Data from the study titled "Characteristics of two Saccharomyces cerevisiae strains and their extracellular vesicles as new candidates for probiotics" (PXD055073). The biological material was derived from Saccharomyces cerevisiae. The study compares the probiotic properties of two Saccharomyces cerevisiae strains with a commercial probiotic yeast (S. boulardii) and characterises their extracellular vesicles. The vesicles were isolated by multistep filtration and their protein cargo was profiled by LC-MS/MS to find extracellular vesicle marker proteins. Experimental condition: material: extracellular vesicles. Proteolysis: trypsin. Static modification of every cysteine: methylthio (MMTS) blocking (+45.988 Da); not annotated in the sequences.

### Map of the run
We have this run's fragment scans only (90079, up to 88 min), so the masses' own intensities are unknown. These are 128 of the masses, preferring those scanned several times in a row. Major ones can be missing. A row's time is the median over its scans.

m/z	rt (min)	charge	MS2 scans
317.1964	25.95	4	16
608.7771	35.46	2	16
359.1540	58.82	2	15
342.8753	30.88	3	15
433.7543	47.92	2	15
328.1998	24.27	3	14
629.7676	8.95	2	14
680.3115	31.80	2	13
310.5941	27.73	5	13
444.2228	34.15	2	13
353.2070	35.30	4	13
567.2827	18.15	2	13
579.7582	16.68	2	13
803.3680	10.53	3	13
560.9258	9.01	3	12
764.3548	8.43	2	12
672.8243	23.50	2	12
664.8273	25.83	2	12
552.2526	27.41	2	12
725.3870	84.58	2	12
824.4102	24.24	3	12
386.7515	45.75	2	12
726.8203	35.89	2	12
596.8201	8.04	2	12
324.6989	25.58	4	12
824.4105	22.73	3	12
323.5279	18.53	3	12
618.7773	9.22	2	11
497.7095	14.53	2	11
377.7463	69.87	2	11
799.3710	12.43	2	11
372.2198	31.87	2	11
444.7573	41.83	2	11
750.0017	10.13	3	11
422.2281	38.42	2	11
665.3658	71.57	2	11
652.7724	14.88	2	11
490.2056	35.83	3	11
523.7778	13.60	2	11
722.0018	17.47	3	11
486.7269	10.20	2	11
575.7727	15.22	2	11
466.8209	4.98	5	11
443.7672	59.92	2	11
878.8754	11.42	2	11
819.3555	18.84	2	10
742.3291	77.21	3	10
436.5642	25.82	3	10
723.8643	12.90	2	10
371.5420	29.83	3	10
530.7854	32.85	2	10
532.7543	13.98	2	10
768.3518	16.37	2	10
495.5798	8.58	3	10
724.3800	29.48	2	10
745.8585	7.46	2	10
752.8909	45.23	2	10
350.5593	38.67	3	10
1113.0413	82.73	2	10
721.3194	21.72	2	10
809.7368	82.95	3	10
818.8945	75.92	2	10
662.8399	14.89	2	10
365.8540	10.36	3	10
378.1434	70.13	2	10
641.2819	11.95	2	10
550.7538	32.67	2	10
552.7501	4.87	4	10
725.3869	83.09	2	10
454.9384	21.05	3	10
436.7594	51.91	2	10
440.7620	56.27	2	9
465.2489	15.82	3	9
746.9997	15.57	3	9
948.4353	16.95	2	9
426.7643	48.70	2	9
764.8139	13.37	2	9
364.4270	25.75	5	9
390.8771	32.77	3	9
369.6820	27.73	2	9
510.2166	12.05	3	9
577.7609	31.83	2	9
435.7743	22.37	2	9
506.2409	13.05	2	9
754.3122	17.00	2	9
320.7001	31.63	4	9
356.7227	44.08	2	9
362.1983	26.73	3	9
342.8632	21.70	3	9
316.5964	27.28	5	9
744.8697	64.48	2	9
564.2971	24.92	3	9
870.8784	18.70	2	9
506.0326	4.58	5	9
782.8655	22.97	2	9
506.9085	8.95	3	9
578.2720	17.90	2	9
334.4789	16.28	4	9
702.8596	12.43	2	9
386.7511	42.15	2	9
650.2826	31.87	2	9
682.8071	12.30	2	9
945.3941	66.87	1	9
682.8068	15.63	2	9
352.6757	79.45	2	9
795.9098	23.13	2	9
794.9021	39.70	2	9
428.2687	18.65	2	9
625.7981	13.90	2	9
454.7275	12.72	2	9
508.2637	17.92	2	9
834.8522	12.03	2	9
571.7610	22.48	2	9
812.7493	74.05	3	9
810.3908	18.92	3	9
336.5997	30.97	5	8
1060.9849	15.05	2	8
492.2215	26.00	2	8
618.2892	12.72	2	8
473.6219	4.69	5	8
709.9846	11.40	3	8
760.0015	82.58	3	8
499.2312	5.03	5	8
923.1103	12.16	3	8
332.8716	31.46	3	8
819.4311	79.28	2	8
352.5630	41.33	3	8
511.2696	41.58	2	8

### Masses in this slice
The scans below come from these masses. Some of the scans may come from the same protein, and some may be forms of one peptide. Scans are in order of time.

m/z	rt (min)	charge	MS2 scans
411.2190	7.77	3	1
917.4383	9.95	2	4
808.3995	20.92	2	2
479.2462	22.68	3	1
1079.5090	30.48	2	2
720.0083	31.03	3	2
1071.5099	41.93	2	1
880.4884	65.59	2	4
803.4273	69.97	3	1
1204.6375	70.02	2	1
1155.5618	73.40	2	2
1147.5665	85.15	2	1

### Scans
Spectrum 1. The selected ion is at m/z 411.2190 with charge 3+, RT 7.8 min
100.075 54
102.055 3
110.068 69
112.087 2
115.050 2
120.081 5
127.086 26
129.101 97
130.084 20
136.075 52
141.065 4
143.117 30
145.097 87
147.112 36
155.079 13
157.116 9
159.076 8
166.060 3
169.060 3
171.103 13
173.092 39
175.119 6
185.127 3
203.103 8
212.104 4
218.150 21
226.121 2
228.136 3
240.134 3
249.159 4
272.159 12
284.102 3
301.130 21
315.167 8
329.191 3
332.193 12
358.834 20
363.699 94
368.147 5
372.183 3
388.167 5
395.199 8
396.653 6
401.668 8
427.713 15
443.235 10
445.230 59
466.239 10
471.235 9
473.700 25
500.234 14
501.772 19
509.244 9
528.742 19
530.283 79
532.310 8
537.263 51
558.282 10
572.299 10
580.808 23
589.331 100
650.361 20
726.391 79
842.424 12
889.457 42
Suggested sequence: ATGIYHGSLNAK (near certain)
From: Glucan endo-1,3-beta-D-glucosidase 1 (DSE4, P53753)
Fragment ions: 129.101: y1-H2O, 130.084: y1-NH3, 136.075: Y immonium, 141.065: int. TG-H2O, 145.097: a2, 147.112: y1, 159.076: int. TG, 173.092: b2, 212.104: b3-H2O, 218.150: y2, 228.136: int. LN, 272.159: int. TGI, 301.130: int. YH, 315.167: y3-NH3, 332.193: y3, 363.699: y7(2+), 445.230: y8(2+), 471.235: int. GIYH, 501.772: y9(2+), 530.283: y10(2+), 532.310: y5, 572.299: y6-NH3, 580.808: y11(2+), 589.331: y6, 726.391: y7, 889.457: y8

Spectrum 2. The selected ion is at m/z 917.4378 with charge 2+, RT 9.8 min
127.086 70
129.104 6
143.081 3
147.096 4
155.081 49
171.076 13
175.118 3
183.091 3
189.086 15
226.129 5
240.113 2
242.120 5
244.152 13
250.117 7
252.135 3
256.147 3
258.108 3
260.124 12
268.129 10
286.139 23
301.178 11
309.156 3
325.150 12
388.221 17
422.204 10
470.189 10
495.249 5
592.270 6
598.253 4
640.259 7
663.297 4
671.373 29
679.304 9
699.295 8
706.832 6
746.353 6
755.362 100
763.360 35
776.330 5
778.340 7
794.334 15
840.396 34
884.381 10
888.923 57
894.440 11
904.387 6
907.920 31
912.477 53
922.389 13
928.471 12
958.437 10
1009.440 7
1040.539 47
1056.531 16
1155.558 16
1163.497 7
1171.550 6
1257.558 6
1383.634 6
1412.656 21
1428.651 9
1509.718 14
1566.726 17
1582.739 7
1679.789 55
Suggested sequence: unknown

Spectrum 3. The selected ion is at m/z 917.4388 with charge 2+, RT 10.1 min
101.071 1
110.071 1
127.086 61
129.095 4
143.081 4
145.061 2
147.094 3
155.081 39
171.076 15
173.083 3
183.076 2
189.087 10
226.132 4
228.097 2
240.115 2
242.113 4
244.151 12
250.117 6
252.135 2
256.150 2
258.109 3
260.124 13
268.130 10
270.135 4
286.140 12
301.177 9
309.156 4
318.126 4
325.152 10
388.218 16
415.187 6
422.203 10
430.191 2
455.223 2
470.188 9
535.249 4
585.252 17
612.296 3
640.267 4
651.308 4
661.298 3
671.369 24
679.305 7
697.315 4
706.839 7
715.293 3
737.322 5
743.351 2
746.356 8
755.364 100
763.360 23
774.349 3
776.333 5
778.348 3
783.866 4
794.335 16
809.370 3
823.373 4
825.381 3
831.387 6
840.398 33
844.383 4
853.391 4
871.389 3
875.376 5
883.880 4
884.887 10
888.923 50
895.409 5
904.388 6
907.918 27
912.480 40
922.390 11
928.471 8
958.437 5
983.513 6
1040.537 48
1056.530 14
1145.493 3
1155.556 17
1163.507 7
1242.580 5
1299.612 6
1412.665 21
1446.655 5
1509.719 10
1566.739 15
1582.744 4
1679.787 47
Suggested sequence: unknown

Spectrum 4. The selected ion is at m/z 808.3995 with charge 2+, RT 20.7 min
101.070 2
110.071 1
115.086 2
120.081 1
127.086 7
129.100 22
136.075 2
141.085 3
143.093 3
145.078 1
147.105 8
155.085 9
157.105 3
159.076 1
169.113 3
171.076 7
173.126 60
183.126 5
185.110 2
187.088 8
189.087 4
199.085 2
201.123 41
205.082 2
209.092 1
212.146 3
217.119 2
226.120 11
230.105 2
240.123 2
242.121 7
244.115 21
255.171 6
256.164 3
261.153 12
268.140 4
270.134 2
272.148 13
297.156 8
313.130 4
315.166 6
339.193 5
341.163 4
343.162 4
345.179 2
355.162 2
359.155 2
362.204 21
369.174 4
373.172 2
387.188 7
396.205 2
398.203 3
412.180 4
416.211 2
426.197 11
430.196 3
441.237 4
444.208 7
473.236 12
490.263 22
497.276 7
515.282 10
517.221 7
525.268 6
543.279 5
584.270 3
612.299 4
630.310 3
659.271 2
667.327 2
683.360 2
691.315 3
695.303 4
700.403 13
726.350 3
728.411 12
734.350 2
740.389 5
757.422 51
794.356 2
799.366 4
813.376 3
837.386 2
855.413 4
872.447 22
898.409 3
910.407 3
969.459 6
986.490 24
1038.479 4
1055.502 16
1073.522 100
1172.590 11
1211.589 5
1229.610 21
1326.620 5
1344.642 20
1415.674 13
Suggested sequence: SLADGVSNDGPIQTNK (near certain)
From: Glucan endo-1,3-beta-D-glucosidase 1 (DSE4, P53753)
Fragment ions: 101.070: Q immonium, 173.126: a2, 201.123: b2, 261.153: y2, 343.162: int. ADGV, 345.179: y3-NH3, 359.155: int. DGVS, 362.204: y3, 369.174: b4-H2O, 387.188: b4, 416.211: a5, 426.197: b5-H2O, 444.208: b5, 473.236: y4-NH3, 490.263: y4, 515.282: a6, 525.268: b6-H2O, 543.279: b6, 612.299: b7-H2O, 630.310: b7, 700.403: y6, 726.350: b8-H2O, 740.389: y7-NH3, 757.422: y7, 855.413: y8-NH3, 872.447: y8, 969.459: y9-NH3, 986.490: y9, 1055.502: y10-H2O, 1073.522: y10, 1172.590: y11, 1211.589: y12-H2O, 1229.610: y12, 1326.620: y13-H2O, 1344.642: y13, 1415.674: y14

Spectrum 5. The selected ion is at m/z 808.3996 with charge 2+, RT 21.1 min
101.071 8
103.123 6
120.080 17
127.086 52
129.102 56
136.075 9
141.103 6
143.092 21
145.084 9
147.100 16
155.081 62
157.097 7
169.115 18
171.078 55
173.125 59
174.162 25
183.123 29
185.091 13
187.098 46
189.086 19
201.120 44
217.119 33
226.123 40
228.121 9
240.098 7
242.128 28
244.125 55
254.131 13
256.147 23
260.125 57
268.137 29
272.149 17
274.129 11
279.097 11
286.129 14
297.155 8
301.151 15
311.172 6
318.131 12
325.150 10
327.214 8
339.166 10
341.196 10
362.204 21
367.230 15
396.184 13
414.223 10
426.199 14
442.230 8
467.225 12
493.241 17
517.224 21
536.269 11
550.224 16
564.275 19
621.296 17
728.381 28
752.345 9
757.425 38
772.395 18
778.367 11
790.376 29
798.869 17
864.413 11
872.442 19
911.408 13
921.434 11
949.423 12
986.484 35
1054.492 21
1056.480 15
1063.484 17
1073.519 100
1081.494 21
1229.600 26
The same precursor as scan 4 and at about the same time. Recurring here: that scan's b2, y3, y7, y8, y9, y10 and y12.
Suggested sequence: SLADGVSNDGPIQTNK (very likely)
From: Glucan endo-1,3-beta-D-glucosidase 1 (DSE4, P53753)
Fragment ions: 101.071: Q immonium, 129.102: y1-H2O, 173.125: a2, 201.120: b2, 244.125: y2-NH3, 301.151: int. VSN, 362.204: y3, 426.199: b5-H2O, 757.425: y7, 872.442: y8, 986.484: y9, 1056.480: y10-NH3, 1073.519: y10, 1229.600: y12

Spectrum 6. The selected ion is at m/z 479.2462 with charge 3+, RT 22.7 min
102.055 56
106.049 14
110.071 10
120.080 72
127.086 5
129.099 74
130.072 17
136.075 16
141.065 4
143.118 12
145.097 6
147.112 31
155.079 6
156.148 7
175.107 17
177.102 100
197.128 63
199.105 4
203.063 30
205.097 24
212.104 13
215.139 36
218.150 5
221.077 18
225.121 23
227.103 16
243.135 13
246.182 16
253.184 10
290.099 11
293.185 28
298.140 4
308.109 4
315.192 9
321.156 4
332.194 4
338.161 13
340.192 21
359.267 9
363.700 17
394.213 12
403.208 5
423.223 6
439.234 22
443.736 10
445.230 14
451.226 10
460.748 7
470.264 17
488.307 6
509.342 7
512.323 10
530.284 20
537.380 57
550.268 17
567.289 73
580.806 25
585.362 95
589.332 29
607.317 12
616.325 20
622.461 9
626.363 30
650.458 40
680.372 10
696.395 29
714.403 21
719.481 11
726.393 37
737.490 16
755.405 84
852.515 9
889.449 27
Relative to scan 1, the neutral mass is about 204.08 Da heavier. Shared peaks include that scan's y3, y6, y7, y7(2+), y8, y8(2+), y10(2+) and y11(2+).
Suggested sequence: GFATGIYHGSLNAK (near certain)
From: Glucan endo-1,3-beta-D-glucosidase 1 (DSE4, P53753)
Fragment ions: 110.071: H immonium, 120.080: F immonium, 136.075: Y immonium, 147.112: y1, 177.102: a2, 205.097: b2, 218.150: y2, 332.194: y3, 363.700: y7(2+), 445.230: y8(2+), 530.284: y10(2+), 580.806: y11(2+), 589.332: y6, 607.317: y12-H2O(2+), 616.325: y12(2+), 726.393: y7, 889.449: y8

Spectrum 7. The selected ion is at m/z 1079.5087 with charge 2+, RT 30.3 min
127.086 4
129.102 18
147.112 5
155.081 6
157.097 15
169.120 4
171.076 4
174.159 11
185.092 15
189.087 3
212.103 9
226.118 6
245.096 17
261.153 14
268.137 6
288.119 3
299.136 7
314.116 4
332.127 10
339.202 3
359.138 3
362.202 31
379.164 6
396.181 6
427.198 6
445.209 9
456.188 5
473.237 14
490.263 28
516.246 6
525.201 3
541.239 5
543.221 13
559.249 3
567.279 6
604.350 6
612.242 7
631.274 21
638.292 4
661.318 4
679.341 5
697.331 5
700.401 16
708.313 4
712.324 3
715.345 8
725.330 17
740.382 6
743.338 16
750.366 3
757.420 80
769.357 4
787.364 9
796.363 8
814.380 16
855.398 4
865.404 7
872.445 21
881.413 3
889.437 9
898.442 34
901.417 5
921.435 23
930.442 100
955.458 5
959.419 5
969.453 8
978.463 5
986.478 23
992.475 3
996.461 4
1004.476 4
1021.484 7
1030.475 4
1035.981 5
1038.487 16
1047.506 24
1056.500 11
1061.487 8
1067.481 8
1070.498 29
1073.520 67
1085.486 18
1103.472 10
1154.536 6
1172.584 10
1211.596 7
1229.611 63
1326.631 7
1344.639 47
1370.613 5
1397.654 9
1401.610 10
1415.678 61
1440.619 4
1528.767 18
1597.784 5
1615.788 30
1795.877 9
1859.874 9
Relative to scan 5, this peptide measures about 542.22 Da heavier. Recurring here: scan 5's y3, y7, y8, y9, y10 and y12. Shifted by that mass: that scan's b2 to 743.338 (b7 here).
Suggested sequence: SPNPM(ox)SLADGVSNDGPIQTNK (near certain)
From: Glucan endo-1,3-beta-D-glucosidase 1 (DSE4, P53753)
Fragment ions: 127.086: int. GP-CO, 129.102: y1-H2O, 147.112: y1, 155.081: int. GP, 157.097: a2, 185.092: b2, 212.103: int. PN, 245.096: int. PM(ox), 261.153: y2, 299.136: b3, 314.116: int. PM(ox)S-H2O, 332.127: int. PM(ox)S, 339.202: int. PIQ, 359.138: int. NPM(ox), 362.202: y3, 379.164: b4-NH3, 396.181: b4, 445.209: int. PM(ox)SL, 456.188: int. PNPM(ox), 473.237: y4-NH3, 490.263: y4, 516.246: int. PM(ox)SLA, 543.221: b5, 612.242: b6-H2O, 631.274: int. PM(ox)SLAD, 679.341: b7-CH4SO, 700.401: y6, 715.345: a7, 725.330: b7-H2O, 740.382: y7-NH3, 743.338: b7, 757.420: y7, 796.363: b8-H2O, 814.380: b8, 865.404: b9-CH4SO, 872.445: y8, 898.442: y18-CH4SO(2+), 921.435: y18-H2O(2+), 930.442: y18(2+), 969.453: y9-NH3, 978.463: y19-H2O(2+), 986.478: y9, 1035.981: y20(2+), 1047.506: p-CH4SO(2+), 1056.500: y10-NH3, 1067.481: b11-H2O, 1070.498: p-H2O(2+), 1073.520: y10, 1085.486: b11, 1172.584: y11, 1211.596: y12-H2O, 1229.611: y12, 1326.631: y13-H2O, 1344.639: y13, 1397.654: y14-H2O, 1401.610: b14, 1415.678: y14, 1440.619: b15-H2O, 1528.767: y15, 1597.784: y16-H2O, 1615.788: y16, 1795.877: y18-CH4SO, 1859.874: y18

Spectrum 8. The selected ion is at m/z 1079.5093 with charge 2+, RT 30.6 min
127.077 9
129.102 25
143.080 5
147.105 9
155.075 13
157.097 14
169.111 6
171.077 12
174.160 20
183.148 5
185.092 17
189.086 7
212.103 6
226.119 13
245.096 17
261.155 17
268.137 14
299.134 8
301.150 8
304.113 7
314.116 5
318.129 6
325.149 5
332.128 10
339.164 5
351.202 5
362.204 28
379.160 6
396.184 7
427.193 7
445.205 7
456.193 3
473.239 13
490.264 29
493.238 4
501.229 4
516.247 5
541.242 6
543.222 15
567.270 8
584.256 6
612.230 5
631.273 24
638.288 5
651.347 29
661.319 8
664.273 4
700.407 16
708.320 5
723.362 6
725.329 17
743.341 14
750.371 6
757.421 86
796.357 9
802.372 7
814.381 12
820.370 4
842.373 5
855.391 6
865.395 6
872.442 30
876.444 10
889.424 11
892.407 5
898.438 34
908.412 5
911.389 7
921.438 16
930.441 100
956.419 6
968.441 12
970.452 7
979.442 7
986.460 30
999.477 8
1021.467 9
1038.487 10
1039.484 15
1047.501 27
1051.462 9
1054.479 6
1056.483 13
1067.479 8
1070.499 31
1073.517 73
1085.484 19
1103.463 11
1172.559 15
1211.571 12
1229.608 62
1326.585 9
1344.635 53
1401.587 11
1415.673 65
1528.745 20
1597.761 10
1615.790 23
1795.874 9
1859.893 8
Same precursor as scan 7 and at about the same time. Recurring here: that scan's y10, y12, y13, y14, y15, y16, y18 and y18(2+).
Suggested sequence: SPNPM(ox)SLADGVSNDGPIQTNK (near certain)
From: Glucan endo-1,3-beta-D-glucosidase 1 (DSE4, P53753)
Fragment ions: 129.102: y1-H2O, 157.097: a2, 185.092: b2, 212.103: int. PN, 245.096: int. PM(ox), 261.155: y2, 299.134: b3, 301.150: int. VSN, 314.116: int. PM(ox)S-H2O, 332.128: int. PM(ox)S, 362.204: y3, 379.160: b4-NH3, 396.184: b4, 456.193: int. PNPM(ox), 473.239: y4-NH3, 490.264: y4, 516.247: int. PM(ox)SLA, 543.222: b5, 631.273: int. PM(ox)SLAD, 700.407: y6, 725.329: b7-H2O, 743.341: b7, 750.371: b8-CH4SO, 757.421: y7, 796.357: b8-H2O, 814.381: b8, 872.442: y8, 898.438: y18-CH4SO(2+), 911.389: b9-H2O, 921.438: y18-H2O(2+), 930.441: y18(2+), 1047.501: p-CH4SO(2+), 1056.483: y10-NH3, 1067.479: b11-H2O, 1070.499: p-H2O(2+), 1073.517: y10, 1085.484: b11, 1229.608: y12, 1344.635: y13, 1401.587: b14, 1415.673: y14, 1528.745: y15, 1597.761: y16-H2O, 1615.790: y16, 1795.874: y18-CH4SO, 1859.893: y18

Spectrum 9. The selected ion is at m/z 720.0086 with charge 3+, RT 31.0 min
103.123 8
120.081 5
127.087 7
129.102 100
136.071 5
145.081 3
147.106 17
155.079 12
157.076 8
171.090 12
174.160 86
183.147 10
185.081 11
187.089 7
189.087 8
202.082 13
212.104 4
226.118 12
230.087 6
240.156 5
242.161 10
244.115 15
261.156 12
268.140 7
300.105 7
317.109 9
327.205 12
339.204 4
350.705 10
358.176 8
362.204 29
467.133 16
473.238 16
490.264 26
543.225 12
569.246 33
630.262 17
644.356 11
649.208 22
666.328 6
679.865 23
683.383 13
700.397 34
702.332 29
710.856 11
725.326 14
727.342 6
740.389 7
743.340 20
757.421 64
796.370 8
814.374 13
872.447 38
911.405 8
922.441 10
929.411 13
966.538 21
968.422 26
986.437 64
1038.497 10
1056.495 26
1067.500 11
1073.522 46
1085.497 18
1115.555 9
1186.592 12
Same neutral mass as scan 8, at another charge and at about the same time. Recurring here: that scan's b11, y2, y3, y4, y6, y7, y8 and y10.
Suggested sequence: SPNPM(ox)SLADGVSNDGPIQTNK (very likely)
From: Glucan endo-1,3-beta-D-glucosidase 1 (DSE4, P53753)
Fragment ions: 129.102: y1-H2O, 202.082: int. SN, 212.104: int. PN, 261.156: y2, 317.109: int. SND, 339.204: int. PIQ, 350.705: y6(2+), 358.176: int. GVSN, 362.204: y3, 473.238: y4-NH3, 490.264: y4, 543.225: b5, 630.262: b6, 700.397: y6, 725.326: b7-H2O, 740.389: y7-NH3, 743.340: b7, 757.421: y7, 796.370: b8-H2O, 814.374: b8, 872.447: y8, 911.405: b9-H2O, 929.411: b9, 968.422: b10-H2O, 986.437: b10, 1056.495: y10-NH3, 1073.522: y10, 1085.497: b11

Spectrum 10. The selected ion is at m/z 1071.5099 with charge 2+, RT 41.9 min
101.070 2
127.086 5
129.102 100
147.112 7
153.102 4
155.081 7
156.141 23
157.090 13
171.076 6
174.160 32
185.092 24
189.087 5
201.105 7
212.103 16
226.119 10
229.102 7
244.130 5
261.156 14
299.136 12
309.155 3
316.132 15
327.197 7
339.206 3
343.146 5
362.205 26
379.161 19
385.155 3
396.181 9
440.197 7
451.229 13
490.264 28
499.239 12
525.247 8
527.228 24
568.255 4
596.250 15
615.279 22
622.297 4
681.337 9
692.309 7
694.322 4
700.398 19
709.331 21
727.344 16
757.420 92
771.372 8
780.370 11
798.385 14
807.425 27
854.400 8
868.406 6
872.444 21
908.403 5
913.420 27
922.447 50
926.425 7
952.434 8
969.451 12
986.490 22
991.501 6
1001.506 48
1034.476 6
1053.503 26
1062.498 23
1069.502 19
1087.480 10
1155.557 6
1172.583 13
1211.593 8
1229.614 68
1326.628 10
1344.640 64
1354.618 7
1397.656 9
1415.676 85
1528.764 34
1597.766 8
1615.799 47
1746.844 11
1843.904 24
Relative to scan 7, the neutral mass is about 16.00 Da lighter. The peaks in common include scan 7's y8, y9, y11, y12, y13, y14, y15 and y16. Shifted by that mass: scan 7's b5 to 527.228, b7 to 727.344, b8 to 798.385, b11 to 1069.502, y18 to 1843.904.
Suggested sequence: SPNPMSLADGVSNDGPIQTNK (near certain)
From: Glucan endo-1,3-beta-D-glucosidase 1 (DSE4, P53753)
Fragment ions: 101.070: Q immonium, 127.086: int. GP-CO, 129.102: y1-H2O, 147.112: y1, 155.081: int. GP, 185.092: b2, 201.105: int. PM-CO, 212.103: int. PN, 229.102: int. PM, 244.130: y2-NH3, 261.156: y2, 299.136: b3, 309.155: int. PNP, 316.132: int. PMS, 343.146: int. NPM, 362.205: y3, 379.161: b4-NH3, 440.197: int. PNPM, 490.264: y4, 527.228: b5, 596.250: b6-H2O, 615.279: int. PMSLAD, 700.398: y6, 709.331: b7-H2O, 727.344: b7, 757.420: y7, 780.370: b8-H2O, 798.385: b8, 872.444: y8, 913.420: b9, 922.447: y18(2+), 986.490: y9, 1062.498: p-H2O(2+), 1069.502: b11, 1155.557: y11-NH3, 1172.583: y11, 1211.593: y12-H2O, 1229.614: y12, 1326.628: y13-H2O, 1344.640: y13, 1397.656: y14-H2O, 1415.676: y14, 1528.764: y15, 1597.766: y16-H2O, 1615.799: y16, 1746.844: y17, 1843.904: y18

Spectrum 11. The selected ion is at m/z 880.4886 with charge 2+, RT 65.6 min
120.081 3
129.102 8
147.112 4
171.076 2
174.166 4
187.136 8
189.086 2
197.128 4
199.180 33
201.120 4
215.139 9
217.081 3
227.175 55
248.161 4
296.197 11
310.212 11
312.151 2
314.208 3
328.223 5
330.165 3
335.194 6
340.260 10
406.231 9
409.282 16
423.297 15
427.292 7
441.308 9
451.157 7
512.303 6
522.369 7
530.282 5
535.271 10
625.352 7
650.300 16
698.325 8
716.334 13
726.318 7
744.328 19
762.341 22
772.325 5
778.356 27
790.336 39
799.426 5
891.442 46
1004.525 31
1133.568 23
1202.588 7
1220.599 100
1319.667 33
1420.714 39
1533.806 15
Suggested sequence: ILLTVSEIIQDEASTK (near certain)
From: Glucan endo-1,3-beta-D-glucosidase 1 (DSE4, P53753)
Fragment ions: 129.102: y1-H2O, 147.112: y1, 171.076: int. ST-H2O, 189.086: int. ST, 197.128: int. LT-H2O, 199.180: a2, 215.139: int. LT, 217.081: int. SE, 227.175: b2, 248.161: y2, 296.197: int. LTV-H2O, 310.212: int. LLT-H2O, 314.208: int. LTV, 328.223: int. LLT, 330.165: int. SEI, 335.194: y3, 340.260: b3, 406.231: y4, 423.297: b4-H2O, 427.292: int. LLTV, 441.308: b4, 522.369: b5-H2O, 535.271: y5, 650.300: y6, 778.356: y7, 891.442: y8, 1004.525: y9, 1133.568: y10, 1202.588: y11-H2O, 1220.599: y11, 1319.667: y12, 1420.714: y13, 1533.806: y14

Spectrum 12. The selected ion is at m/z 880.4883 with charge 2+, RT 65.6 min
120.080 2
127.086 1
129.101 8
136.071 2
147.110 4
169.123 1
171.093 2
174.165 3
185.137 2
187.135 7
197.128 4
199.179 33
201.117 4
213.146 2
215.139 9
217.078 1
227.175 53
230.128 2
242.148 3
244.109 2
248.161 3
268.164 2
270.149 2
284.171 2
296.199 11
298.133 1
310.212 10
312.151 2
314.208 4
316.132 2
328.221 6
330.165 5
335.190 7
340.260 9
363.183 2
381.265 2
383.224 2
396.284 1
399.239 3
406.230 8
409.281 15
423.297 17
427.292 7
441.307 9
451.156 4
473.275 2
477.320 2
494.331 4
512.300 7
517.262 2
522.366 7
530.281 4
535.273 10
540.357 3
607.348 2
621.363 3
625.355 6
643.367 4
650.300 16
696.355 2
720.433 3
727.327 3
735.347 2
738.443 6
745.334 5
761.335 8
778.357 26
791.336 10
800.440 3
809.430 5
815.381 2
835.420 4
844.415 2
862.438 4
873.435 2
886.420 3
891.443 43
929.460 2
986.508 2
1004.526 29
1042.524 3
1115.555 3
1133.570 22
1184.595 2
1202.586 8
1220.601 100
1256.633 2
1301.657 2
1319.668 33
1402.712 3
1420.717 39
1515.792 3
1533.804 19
Same precursor as scan 11 and at about the same time. The peaks in common include that scan's y7, y8, y9, y10, y11, y12, y13 and y14.
Suggested sequence: ILLTVSEIIQDEASTK (near certain)
From: Glucan endo-1,3-beta-D-glucosidase 1 (DSE4, P53753)
Fragment ions: 129.101: y1-H2O, 197.128: int. LT-H2O, 199.179: a2, 215.139: int. LT, 227.175: b2, 242.148: int. IQ, 248.161: y2, 296.199: int. LTV-H2O, 310.212: int. LLT-H2O, 314.208: int. LTV, 328.221: int. LLT, 330.165: int. SEI, 335.190: y3, 340.260: b3, 406.230: y4, 423.297: b4-H2O, 427.292: int. LLTV, 441.307: b4, 517.262: y5-H2O, 522.366: b5-H2O, 535.273: y5, 650.300: y6, 738.443: b7-H2O, 761.335: y7-NH3, 778.357: y7, 873.435: y8-H2O, 891.443: y8, 986.508: y9-H2O, 1004.526: y9, 1115.555: y10-H2O, 1133.570: y10, 1202.586: y11-H2O, 1220.601: y11, 1301.657: y12-H2O, 1319.668: y12, 1402.712: y13-H2O, 1420.717: y13, 1515.792: y14-H2O, 1533.804: y14

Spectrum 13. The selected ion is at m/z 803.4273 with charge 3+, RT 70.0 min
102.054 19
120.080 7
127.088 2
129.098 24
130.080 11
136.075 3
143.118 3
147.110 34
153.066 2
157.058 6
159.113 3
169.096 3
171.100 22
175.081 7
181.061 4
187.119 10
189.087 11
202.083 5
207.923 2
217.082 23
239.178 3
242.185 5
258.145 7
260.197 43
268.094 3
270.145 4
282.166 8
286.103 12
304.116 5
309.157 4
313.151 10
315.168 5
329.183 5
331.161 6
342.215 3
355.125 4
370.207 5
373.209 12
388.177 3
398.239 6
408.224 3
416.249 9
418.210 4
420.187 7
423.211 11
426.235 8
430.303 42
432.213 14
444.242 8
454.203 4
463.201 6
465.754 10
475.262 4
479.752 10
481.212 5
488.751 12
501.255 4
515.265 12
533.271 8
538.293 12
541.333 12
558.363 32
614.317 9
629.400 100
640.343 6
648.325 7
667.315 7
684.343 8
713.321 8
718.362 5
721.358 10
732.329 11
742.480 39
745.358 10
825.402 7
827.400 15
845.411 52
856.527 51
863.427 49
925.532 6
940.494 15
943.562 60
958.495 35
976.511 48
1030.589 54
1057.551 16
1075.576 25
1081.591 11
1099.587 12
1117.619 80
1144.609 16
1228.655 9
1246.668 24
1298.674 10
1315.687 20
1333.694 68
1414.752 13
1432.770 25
Suggested sequence: IGSSVGFNTIVSESSSNLAQGILK (near certain)
From: Glucan endo-1,3-beta-D-glucosidase 1 (DSE4, P53753)
Fragment ions: 102.054: E immonium, 120.080: F immonium, 143.118: a2, 189.087: int. SE-CO, 202.083: int. SN, 217.082: int. SE, 242.185: y2-H2O, 258.145: b3, 260.197: y2, 286.103: int. SES-H2O, 304.116: int. SES, 315.168: int. SNL, 329.183: int. NTI, 331.161: int. GSSV, 370.207: int. LAQG, 416.249: a5, 418.210: int. VGFN, 420.187: int. GFNT, 426.235: b5-H2O, 430.303: y4, 444.242: b5, 541.333: y5-NH3, 558.363: y5, 629.400: y6, 742.480: y7, 745.358: b8-NH3, 845.411: b9-H2O, 856.527: y8, 863.427: b9, 943.562: y9, 958.495: b10-H2O, 976.511: b10, 1030.589: y10, 1075.576: b11, 1117.619: y11, 1144.609: b12-H2O, 1228.655: y12-H2O, 1246.668: y12, 1315.687: y13-H2O, 1333.694: y13, 1414.752: y14-H2O, 1432.770: y14

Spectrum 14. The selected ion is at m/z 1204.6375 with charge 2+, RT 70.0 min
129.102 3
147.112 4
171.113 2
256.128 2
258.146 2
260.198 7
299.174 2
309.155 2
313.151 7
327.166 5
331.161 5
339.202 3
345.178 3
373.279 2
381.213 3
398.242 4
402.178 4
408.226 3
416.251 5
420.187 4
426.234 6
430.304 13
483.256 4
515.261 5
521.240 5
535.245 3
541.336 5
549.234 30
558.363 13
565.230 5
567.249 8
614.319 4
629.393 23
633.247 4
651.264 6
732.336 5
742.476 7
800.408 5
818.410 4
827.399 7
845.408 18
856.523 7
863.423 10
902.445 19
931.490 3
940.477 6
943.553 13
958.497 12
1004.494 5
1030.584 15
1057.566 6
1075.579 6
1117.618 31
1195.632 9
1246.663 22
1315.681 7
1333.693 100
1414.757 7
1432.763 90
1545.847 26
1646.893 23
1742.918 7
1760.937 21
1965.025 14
Same neutral mass as scan 13, at another charge and at about the same time. Shared peaks include that scan's y7, y8, y9, y10, y11, y12, y13 and y14.
Suggested sequence: IGSSVGFNTIVSESSSNLAQGILK (near certain)
From: Glucan endo-1,3-beta-D-glucosidase 1 (DSE4, P53753)
Fragment ions: 129.102: y1-H2O, 147.112: y1, 171.113: b2, 258.146: b3, 260.198: y2, 327.166: b4-H2O, 331.161: int. GSSV, 345.178: b4, 373.279: y3, 420.187: int. GFNT, 426.234: b5-H2O, 430.304: y4, 483.256: b6-H2O, 541.336: y5-NH3, 558.363: y5, 629.393: y6, 742.476: y7, 845.408: b9-H2O, 856.523: y8, 863.423: b9, 943.553: y9, 958.497: b10-H2O, 1030.584: y10, 1057.566: b11-H2O, 1075.579: b11, 1117.618: y11, 1195.632: p-H2O(2+), 1246.663: y12, 1315.681: y13-H2O, 1333.693: y13, 1414.757: y14-H2O, 1432.763: y14, 1545.847: y15, 1646.893: y16, 1742.918: y17-H2O, 1760.937: y17, 1965.025: y19

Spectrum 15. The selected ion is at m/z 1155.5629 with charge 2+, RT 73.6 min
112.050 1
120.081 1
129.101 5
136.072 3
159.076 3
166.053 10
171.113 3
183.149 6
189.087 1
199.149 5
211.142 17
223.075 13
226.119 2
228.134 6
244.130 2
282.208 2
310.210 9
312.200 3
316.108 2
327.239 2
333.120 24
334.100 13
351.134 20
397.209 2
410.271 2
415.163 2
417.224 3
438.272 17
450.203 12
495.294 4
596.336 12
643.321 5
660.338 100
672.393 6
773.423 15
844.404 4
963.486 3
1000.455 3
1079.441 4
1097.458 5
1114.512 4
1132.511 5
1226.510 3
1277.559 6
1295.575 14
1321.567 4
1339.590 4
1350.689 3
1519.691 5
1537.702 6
Suggested sequence: VVLSESNDSSNYLEIPLVQGM(ox) (very likely)
From: Glucan endo-1,3-beta-D-glucosidase 1 (DSE4, P53753)
Fragment ions: 159.076: y2-CH4SO, 166.053: y1, 223.075: y2, 228.134: int. VQ, 310.210: int. PLV, 333.120: y3-H2O, 351.134: y3, 438.272: int. PLVQ, 450.203: y4, 495.294: int. PLVQG, 596.336: y6-CH4SO, 660.338: y6, 773.423: y7, 844.404: b8, 1000.455: b10-H2O, 1132.511: b11, 1277.559: b12-H2O, 1295.575: b12, 1519.691: b14-H2O, 1537.702: b14

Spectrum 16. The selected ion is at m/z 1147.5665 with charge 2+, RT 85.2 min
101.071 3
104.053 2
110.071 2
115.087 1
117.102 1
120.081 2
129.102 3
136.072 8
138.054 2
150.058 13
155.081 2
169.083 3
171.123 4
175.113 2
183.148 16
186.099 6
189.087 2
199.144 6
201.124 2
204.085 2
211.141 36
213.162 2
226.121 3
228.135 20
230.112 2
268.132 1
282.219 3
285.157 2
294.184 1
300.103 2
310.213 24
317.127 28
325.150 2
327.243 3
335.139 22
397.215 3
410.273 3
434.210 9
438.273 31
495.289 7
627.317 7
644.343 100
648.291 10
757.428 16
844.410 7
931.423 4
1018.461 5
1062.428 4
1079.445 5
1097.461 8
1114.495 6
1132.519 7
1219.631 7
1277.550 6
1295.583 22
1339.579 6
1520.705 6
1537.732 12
Against scan 15, this peptide measures about 15.99 Da lighter. Recurring here: that scan's b8, b11, b12 and b14. Moved by the same mass: that scan's y1 to 150.058, y3 to 335.139, y4 to 434.210, y6 to 644.343, y7 to 757.428.
Suggested sequence: VVLSESNDSSNYLEIPLVQGM (near certain)
From: Glucan endo-1,3-beta-D-glucosidase 1 (DSE4, P53753)
Fragment ions: 101.071: Q immonium, 104.053: M immonium, 150.058: y1, 199.144: b2, 201.124: int. LS, 228.135: int. VQ, 285.157: int. VQG, 310.213: int. PLV, 317.127: y3-H2O, 335.139: y3, 434.210: y4, 438.273: int. PLVQ, 627.317: y6-NH3, 644.343: y6, 757.428: y7, 844.410: b8, 931.423: b9, 1018.461: b10, 1114.495: b11-H2O, 1132.519: b11, 1277.550: b12-H2O, 1295.583: b12, 1520.705: b14-NH3, 1537.732: b14

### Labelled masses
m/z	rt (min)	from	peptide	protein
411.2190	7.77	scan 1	ATGIYHGSLNAK	DSE4
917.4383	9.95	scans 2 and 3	no label	-
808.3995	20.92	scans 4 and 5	SLADGVSNDGPIQTNK	DSE4
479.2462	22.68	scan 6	GFATGIYHGSLNAK	DSE4
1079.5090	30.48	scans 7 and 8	SPNPM(ox)SLADGVSNDGPIQTNK	DSE4
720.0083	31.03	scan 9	SPNPM(ox)SLADGVSNDGPIQTNK	DSE4
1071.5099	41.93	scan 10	SPNPMSLADGVSNDGPIQTNK	DSE4
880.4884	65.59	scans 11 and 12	ILLTVSEIIQDEASTK	DSE4
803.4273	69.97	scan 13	IGSSVGFNTIVSESSSNLAQGILK	DSE4
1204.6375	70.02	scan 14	IGSSVGFNTIVSESSSNLAQGILK	DSE4
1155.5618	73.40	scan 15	VVLSESNDSSNYLEIPLVQGM(ox)	DSE4
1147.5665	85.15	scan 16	VVLSESNDSSNYLEIPLVQGM	DSE4

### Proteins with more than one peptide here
- Scans 1, 4, 5, 6, 7, 8, 9, 10, 11, 12, 13, 14, 15 and 16: 7 peptides of Glucan endo-1,3-beta-D-glucosidase 1 (DSE4, P53753). These scans cover residues 418-438, 527-585 and 795-810 of its 1117 residues.